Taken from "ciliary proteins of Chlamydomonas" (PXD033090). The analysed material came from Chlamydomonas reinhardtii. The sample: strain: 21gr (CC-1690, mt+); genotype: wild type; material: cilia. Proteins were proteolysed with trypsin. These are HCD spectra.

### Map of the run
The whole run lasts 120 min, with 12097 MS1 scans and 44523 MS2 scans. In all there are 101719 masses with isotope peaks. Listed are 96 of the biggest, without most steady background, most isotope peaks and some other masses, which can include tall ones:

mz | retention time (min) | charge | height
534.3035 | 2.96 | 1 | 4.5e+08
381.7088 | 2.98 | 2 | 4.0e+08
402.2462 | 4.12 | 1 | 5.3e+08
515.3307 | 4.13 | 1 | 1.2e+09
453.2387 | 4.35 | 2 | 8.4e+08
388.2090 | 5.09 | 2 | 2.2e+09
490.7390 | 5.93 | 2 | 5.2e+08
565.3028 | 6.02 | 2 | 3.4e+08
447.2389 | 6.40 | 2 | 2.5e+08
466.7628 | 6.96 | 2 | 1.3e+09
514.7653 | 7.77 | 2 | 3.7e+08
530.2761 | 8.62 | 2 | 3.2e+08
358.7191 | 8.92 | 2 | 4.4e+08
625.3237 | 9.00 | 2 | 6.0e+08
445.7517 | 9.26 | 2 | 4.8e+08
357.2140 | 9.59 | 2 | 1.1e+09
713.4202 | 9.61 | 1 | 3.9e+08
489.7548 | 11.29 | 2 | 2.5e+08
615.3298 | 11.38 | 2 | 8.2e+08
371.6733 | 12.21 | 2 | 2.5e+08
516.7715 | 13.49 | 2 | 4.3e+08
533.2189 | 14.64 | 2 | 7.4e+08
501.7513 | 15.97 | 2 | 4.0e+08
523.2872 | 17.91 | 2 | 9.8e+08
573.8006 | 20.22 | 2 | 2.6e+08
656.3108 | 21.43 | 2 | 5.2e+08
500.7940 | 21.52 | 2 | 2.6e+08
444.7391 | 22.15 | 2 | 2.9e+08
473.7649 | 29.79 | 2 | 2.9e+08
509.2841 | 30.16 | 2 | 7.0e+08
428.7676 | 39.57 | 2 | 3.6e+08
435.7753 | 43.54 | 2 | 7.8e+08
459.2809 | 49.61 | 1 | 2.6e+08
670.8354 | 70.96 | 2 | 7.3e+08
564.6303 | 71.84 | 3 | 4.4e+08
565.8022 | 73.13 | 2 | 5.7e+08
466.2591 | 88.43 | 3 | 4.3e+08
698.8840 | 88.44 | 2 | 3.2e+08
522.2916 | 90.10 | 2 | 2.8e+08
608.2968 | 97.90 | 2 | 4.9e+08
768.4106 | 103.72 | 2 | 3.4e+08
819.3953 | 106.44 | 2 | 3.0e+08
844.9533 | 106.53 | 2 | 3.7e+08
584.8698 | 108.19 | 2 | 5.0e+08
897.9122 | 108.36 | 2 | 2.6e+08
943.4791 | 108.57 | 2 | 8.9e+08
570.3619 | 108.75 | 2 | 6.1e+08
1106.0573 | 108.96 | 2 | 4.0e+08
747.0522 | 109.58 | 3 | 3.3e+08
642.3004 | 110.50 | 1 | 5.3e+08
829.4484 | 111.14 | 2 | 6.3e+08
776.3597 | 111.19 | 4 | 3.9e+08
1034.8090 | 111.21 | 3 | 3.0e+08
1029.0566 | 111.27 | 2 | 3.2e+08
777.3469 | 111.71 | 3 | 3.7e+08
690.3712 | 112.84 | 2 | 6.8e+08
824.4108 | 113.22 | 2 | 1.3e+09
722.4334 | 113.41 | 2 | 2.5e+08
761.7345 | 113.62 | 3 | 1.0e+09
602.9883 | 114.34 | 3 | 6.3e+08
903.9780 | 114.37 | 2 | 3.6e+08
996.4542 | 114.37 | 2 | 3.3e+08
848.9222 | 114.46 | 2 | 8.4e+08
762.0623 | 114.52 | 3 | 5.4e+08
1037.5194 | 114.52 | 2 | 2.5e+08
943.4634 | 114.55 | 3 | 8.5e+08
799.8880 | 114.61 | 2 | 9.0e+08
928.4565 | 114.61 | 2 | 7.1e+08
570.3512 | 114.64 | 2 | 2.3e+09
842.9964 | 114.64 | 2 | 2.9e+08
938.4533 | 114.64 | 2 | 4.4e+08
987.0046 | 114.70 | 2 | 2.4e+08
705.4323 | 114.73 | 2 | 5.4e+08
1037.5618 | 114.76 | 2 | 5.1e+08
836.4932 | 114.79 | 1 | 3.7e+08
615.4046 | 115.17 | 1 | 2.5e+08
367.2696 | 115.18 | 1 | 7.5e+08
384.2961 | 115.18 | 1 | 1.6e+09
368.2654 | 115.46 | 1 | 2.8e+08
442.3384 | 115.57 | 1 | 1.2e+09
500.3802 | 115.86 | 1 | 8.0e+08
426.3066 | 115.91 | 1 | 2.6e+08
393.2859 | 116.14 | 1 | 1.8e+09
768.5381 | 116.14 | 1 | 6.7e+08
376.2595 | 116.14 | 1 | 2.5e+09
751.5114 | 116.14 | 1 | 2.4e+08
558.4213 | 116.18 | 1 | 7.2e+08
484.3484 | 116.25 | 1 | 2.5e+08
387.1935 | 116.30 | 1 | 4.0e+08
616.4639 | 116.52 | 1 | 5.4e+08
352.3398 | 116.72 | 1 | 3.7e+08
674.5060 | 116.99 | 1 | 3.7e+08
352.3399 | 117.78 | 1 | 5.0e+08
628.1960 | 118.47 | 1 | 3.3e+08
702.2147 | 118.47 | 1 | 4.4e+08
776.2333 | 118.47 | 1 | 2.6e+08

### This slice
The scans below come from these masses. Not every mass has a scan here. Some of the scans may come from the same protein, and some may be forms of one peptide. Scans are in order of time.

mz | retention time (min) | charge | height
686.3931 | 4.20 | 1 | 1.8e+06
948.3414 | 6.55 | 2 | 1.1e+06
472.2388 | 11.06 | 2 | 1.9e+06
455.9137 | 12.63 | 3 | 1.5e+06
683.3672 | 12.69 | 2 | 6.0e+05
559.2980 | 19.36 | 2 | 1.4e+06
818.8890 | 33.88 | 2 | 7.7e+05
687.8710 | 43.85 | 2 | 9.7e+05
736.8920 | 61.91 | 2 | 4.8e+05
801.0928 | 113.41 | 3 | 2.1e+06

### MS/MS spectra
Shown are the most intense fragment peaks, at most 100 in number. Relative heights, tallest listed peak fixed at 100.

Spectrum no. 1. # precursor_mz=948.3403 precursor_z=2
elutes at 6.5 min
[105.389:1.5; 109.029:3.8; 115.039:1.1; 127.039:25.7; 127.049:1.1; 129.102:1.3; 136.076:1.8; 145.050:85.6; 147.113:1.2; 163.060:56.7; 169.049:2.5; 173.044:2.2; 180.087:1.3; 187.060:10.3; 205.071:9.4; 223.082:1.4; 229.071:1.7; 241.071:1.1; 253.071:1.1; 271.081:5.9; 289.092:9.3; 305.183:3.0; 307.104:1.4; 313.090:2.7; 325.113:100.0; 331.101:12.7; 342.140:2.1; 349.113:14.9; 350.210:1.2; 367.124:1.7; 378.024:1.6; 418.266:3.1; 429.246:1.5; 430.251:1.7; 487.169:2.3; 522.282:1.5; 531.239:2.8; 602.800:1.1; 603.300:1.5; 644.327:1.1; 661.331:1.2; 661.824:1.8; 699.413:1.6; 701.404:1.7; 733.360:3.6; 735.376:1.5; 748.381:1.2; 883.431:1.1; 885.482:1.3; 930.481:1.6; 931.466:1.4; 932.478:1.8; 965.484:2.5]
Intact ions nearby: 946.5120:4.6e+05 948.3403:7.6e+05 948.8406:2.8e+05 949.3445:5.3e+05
Top hit: unknown

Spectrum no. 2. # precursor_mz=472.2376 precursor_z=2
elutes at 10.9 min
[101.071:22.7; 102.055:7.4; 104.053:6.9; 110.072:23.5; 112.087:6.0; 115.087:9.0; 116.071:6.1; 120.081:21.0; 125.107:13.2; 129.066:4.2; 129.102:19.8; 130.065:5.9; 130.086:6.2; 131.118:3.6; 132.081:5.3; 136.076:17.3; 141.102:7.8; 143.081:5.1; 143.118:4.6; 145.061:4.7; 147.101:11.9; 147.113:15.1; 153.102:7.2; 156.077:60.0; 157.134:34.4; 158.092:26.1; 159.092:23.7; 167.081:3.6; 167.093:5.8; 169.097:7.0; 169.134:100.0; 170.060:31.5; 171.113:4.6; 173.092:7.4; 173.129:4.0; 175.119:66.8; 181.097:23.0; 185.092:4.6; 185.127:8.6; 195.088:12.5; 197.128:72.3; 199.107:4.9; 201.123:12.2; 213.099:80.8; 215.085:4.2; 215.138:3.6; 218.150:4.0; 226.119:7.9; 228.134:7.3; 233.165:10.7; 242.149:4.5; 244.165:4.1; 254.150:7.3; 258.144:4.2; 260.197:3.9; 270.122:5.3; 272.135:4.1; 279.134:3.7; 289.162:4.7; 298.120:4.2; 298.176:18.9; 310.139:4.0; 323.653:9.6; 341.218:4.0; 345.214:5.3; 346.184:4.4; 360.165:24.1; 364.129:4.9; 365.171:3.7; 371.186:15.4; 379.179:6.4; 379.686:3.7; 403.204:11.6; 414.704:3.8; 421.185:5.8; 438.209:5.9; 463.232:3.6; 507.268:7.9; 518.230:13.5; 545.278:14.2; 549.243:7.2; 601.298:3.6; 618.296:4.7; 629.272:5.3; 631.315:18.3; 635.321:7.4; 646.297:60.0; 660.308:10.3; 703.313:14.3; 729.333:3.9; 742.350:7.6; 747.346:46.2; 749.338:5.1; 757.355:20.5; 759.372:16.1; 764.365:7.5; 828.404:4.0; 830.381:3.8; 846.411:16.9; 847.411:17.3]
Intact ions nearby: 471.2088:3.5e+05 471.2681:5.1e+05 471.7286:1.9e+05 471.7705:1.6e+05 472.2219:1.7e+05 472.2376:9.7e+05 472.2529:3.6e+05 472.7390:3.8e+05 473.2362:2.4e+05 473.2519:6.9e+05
Top hit: PVTPQMDR [99%]
Fragment ions:
m/z 101.071: imm. Q
m/z 104.053: imm. M
m/z 112.087: imm. R-17
m/z 158.092: y1-17
m/z 169.134: a2
m/z 175.119: y1
m/z 197.128: b2
m/z 272.135: y2-18
m/z 298.176: b3
m/z 323.653: y5^2
m/z 365.171: y6-18^2
m/z 414.704: y7-18^2
m/z 421.185: y3
m/z 463.232: parent-18^2
m/z 549.243: y4
m/z 629.272: y5-17
m/z 646.297: y5
m/z 729.333: y6-18
m/z 747.346: y6
m/z 828.404: y7-18
m/z 846.411: y7
m/z 847.411: y7 13C

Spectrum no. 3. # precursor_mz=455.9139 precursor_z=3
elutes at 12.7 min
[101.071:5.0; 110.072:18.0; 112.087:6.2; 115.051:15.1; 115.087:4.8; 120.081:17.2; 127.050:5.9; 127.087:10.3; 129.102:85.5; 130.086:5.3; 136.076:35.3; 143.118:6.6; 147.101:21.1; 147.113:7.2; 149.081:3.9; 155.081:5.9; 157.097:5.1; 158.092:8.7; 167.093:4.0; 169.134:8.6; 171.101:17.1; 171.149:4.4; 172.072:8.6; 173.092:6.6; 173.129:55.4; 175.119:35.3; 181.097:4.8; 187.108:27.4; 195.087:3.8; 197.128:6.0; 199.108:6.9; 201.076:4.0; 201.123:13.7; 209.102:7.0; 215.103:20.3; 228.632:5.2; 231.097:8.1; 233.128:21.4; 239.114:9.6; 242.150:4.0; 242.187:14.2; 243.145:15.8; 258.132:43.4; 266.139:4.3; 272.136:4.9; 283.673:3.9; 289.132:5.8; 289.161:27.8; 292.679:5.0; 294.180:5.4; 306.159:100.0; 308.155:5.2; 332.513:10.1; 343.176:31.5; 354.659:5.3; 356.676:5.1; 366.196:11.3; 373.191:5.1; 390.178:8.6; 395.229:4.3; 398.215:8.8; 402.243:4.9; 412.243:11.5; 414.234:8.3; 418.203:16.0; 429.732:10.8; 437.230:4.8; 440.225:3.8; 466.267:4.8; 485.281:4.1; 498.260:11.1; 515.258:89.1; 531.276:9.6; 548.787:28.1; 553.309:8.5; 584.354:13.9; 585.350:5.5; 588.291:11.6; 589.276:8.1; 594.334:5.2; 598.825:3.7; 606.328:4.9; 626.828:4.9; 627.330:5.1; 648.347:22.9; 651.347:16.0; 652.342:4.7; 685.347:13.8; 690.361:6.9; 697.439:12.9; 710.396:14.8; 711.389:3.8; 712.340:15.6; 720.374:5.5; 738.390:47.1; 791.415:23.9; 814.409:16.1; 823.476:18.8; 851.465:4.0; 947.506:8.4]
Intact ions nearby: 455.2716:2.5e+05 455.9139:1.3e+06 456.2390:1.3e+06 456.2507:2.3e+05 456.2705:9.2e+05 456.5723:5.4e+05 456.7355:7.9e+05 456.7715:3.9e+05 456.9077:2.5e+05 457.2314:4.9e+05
Top hit: GPSRPVSGIPENR [99%]
Fragment ions:
m/z 112.087: imm. R-17
m/z 127.087: a2
m/z 155.081: b2
m/z 158.092: y1-17
m/z 175.119: y1
m/z 258.132: y4^2
m/z 272.136: y2-17
m/z 289.161: y2
m/z 306.159: y5-17^2
m/z 398.215: b4
m/z 418.203: y3
m/z 515.258: y4
m/z 594.334: b6
m/z 606.328: y11^2
m/z 710.396: a8
m/z 720.374: b8-18
m/z 738.390: b8
m/z 823.476: a9
m/z 851.465: b9

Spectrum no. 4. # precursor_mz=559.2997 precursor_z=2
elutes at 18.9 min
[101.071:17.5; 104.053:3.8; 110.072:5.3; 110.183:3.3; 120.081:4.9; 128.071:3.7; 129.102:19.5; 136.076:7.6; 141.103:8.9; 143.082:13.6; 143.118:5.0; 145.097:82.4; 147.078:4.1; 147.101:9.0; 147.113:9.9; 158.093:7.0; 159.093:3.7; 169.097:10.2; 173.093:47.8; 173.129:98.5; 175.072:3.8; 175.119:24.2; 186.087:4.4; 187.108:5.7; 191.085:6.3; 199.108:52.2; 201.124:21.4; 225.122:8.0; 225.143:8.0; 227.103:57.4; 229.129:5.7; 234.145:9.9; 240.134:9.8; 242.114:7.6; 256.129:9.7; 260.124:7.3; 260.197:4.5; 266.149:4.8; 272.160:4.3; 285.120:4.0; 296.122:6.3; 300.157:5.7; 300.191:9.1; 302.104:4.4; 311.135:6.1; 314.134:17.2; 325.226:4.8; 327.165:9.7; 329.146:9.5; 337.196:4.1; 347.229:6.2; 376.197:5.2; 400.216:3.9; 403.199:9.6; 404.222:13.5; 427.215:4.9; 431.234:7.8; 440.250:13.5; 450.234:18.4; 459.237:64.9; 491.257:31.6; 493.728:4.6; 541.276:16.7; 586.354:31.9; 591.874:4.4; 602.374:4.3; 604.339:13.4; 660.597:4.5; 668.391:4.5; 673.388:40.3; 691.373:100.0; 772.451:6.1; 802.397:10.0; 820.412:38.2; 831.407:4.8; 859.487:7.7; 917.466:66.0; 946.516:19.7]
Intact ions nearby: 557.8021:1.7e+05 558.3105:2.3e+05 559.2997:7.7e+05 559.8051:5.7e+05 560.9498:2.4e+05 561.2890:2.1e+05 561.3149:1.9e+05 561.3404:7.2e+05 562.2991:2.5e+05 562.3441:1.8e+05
Top hit: TVPESLSGTAR [99%]
Fragment ions:
m/z 145.097: int. TA-28
m/z 158.093: y1-17
m/z 173.093: int. TA
m/z 173.129: a2
m/z 175.119: y1
m/z 199.108: int. PE-28
m/z 201.124: b2
m/z 227.103: int. PE
m/z 229.129: y2-17
m/z 296.122: int. PES-18
m/z 314.134: int. PES
m/z 404.222: y4
m/z 427.215: b4
m/z 450.234: y9-18^2
m/z 459.237: y9^2
m/z 491.257: y5
m/z 604.339: y6
m/z 691.373: y7
m/z 802.397: y8-18
m/z 820.412: y8
m/z 917.466: y9

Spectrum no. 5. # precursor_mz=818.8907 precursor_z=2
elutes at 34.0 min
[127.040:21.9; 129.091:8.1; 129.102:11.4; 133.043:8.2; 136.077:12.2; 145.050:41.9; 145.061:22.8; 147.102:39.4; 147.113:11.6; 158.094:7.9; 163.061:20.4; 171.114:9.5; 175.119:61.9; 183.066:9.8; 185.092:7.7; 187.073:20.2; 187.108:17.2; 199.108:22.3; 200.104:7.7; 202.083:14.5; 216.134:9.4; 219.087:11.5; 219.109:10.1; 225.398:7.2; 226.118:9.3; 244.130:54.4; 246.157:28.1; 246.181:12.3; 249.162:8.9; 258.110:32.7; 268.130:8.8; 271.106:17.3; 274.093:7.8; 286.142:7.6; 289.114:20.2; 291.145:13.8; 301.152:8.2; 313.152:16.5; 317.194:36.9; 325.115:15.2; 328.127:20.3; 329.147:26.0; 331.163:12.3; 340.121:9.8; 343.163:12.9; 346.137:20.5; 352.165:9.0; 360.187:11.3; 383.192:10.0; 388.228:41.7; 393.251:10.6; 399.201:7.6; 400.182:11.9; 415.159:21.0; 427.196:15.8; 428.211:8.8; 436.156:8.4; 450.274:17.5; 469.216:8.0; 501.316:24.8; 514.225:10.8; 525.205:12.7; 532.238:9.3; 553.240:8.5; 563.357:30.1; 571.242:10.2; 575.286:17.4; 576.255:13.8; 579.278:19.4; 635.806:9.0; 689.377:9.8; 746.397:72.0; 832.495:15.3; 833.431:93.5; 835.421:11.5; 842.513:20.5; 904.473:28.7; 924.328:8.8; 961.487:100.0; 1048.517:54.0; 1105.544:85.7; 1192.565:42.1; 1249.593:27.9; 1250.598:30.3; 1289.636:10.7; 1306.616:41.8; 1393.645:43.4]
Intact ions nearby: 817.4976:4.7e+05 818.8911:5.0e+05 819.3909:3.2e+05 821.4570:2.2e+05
Top hit: SGVSGGSGSGASGGMLAAAR [99%]
Fragment ions:
m/z 145.061: b2
m/z 158.094: y1-17
m/z 175.119: y1
m/z 187.108: int. VS
m/z 202.083: int. SGG
m/z 216.134: a3
m/z 226.118: b3-18
m/z 244.130: b3
m/z 246.157: y2
m/z 289.114: int. SGGS
m/z 301.152: int. GVSG
m/z 313.152: b4-18
m/z 317.194: y3
m/z 331.163: b4
m/z 388.228: y4
m/z 427.196: b6-18
m/z 501.316: y5
m/z 514.225: b7-18
m/z 532.238: b7
m/z 571.242: b8-18
m/z 689.377: y7
m/z 746.397: y8
m/z 833.431: y9
m/z 904.473: y10
m/z 961.487: y11
m/z 1048.517: y12
m/z 1105.544: y13
m/z 1192.565: y14
m/z 1249.593: y15
m/z 1250.598: y15 13C
m/z 1306.616: y16
m/z 1393.645: y17

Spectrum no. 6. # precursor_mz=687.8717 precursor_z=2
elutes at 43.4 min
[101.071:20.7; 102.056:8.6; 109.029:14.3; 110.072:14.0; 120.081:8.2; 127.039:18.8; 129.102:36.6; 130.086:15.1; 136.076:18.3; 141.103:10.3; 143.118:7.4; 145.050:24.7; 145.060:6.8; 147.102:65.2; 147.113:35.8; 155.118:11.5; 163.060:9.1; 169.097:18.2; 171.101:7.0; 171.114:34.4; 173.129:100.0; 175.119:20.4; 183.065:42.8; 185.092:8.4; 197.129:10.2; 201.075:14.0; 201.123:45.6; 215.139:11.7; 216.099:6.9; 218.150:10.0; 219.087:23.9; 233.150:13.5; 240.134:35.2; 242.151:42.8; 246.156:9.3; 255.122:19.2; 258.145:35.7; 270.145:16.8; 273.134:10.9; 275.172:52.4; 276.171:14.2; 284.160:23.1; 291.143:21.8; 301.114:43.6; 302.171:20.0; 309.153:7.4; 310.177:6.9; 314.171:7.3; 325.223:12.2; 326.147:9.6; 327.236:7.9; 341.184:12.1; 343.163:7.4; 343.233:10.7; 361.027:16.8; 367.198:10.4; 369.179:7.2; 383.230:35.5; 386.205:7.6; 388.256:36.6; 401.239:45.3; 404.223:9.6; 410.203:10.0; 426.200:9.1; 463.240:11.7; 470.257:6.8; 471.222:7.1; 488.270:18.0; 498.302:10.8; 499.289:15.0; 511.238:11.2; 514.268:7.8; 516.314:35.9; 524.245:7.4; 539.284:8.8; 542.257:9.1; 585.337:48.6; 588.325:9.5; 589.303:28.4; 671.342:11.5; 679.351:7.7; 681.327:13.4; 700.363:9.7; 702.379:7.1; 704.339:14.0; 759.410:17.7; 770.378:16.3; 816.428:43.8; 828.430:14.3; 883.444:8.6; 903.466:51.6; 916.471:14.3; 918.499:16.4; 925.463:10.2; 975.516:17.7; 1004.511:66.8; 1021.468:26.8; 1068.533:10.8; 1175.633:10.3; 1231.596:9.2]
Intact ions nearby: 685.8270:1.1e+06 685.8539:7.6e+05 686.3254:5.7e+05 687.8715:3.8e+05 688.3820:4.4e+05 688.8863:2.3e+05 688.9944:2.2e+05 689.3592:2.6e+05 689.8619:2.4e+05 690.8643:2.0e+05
Top hit: LGSITSGGLGQGTAR [99%]
Fragment ions:
m/z 101.071: imm. Q
m/z 143.118: a2
m/z 171.114: b2
m/z 175.119: y1
m/z 240.134: b3-18
m/z 246.156: y2
m/z 258.145: b3
m/z 404.223: y4
m/z 514.268: y5-18
m/z 589.303: y6
m/z 679.351: parent-17^2
m/z 702.379: y7
m/z 759.410: y8
m/z 816.428: y9
m/z 903.466: y10
m/z 1004.511: y11
Likely also present: TVTVFKDPNNIK [z=2] - y1 147.113, b2 201.123, b3 302.171, b4 401.239, y5 585.337, y6 700.363

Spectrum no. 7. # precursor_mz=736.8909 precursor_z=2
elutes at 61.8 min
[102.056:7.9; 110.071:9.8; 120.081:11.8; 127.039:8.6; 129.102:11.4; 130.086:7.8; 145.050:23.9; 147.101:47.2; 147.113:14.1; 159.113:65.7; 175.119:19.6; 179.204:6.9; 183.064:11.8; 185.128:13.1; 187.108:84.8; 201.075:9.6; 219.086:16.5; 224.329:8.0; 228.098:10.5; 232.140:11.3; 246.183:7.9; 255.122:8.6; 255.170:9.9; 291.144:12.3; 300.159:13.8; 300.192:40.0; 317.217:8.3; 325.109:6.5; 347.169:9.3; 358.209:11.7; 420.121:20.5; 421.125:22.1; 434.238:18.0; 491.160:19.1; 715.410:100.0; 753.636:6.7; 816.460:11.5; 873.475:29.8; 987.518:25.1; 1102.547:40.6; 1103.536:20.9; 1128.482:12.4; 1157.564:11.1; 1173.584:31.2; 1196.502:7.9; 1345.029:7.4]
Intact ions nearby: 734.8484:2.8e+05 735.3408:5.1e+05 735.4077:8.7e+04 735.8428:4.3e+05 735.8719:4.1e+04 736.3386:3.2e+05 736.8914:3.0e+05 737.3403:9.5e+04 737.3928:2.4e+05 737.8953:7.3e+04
Top hit: SVLADNGTPALSTAR [99%]
Fragment ions:
m/z 159.113: a2
m/z 175.119: y1
m/z 185.128: int. LA
m/z 187.108: b2
m/z 300.192: b3
m/z 358.209: y7^2
m/z 434.238: y4
m/z 715.410: y7
m/z 816.460: y8
m/z 873.475: y9
m/z 987.518: y10
m/z 1102.547: y11
m/z 1173.584: y12

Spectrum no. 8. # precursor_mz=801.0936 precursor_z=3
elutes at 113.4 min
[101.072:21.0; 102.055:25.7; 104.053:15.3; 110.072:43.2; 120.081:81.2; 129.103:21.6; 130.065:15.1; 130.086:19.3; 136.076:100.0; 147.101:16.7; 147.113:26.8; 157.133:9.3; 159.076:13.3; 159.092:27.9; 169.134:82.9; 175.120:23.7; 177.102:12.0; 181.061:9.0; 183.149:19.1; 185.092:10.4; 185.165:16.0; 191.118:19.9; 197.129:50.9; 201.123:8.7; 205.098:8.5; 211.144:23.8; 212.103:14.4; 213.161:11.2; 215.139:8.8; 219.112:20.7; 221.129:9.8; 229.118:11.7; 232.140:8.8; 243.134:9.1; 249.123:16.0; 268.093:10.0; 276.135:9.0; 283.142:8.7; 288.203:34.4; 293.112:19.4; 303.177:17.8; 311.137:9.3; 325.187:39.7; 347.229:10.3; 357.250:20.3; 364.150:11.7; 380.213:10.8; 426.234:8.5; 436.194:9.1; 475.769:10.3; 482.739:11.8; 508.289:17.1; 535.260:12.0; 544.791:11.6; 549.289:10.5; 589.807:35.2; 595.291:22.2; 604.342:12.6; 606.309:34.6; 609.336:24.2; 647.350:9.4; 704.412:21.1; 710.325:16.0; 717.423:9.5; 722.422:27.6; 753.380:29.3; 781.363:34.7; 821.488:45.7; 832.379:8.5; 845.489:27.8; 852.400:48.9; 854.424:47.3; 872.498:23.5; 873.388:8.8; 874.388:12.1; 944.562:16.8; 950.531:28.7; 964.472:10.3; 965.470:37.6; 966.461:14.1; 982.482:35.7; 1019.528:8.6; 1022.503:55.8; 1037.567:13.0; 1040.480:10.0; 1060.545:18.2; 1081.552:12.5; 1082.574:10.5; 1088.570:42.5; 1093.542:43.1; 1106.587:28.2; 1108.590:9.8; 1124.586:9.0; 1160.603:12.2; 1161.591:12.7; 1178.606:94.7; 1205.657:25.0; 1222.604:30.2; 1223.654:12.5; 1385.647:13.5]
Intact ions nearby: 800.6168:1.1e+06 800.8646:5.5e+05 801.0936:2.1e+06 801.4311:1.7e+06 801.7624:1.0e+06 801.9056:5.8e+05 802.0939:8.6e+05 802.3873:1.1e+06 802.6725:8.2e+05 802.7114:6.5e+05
Top hit: ASVLHTLVESSVPVQTFGSDTVK [99%]
Fragment ions:
m/z 101.072: imm. Q
m/z 102.055: imm. E
m/z 110.072: imm. H
m/z 120.081: imm. F
m/z 129.103: y1-18
m/z 130.086: y1-17
m/z 147.113: y1
m/z 159.076: b2
m/z 325.187: int. PVQ
m/z 347.229: y3
m/z 426.234: int. PVQT
m/z 475.769: b9^2
m/z 482.739: y9-18^2
m/z 508.289: b5
m/z 549.289: y5
m/z 589.807: y11^2
m/z 606.309: y6
m/z 609.336: b6
m/z 704.412: b7-18
m/z 722.422: b7
m/z 753.380: y7
m/z 821.488: b8
m/z 854.424: y8
m/z 950.531: b9
m/z 964.472: y9-18
m/z 982.482: y9
m/z 1037.567: b10
m/z 1081.552: y10
m/z 1106.587: b11-18
m/z 1124.586: b11
m/z 1160.603: y11-18
m/z 1178.606: y11
m/z 1205.657: b12-18
m/z 1223.654: b12

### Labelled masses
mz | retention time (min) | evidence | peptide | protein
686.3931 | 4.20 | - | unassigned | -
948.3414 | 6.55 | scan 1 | unassigned | -
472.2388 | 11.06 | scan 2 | PVTPQMDR | Ion transport domain-containing protein (A0A2K3E314)
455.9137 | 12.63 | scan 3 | GPSRPVSGIPENR | Ion transport domain-containing protein (A0A2K3E314)
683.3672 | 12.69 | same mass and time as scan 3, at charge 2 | GPSRPVSGIPENR | Ion transport domain-containing protein (A0A2K3E314)
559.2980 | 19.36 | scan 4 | TVPESLSGTAR | Ion transport domain-containing protein (A0A2K3E314)
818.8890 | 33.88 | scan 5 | SGVSGGSGSGASGGMLAAAR | Ion transport domain-containing protein (A0A2K3E314)
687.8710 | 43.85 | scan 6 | LGSITSGGLGQGTAR | Ion transport domain-containing protein (A0A2K3E314)
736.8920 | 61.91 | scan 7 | SVLADNGTPALSTAR | Ion transport domain-containing protein (A0A2K3E314)
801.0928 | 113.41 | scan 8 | ASVLHTLVESSVPVQTFGSDTVK | Ion transport domain-containing protein (A0A2K3E314)

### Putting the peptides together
- Scans 2, 3, 4, 5, 6, 7 and 8: 7 peptides of Ion transport domain-containing protein (CHLRE_02g112200v5, A0A2K3E314). These scans cover residues 1956-1978, 2560-2572, 2693-2700 and 2885-2945 of its 2986 residues.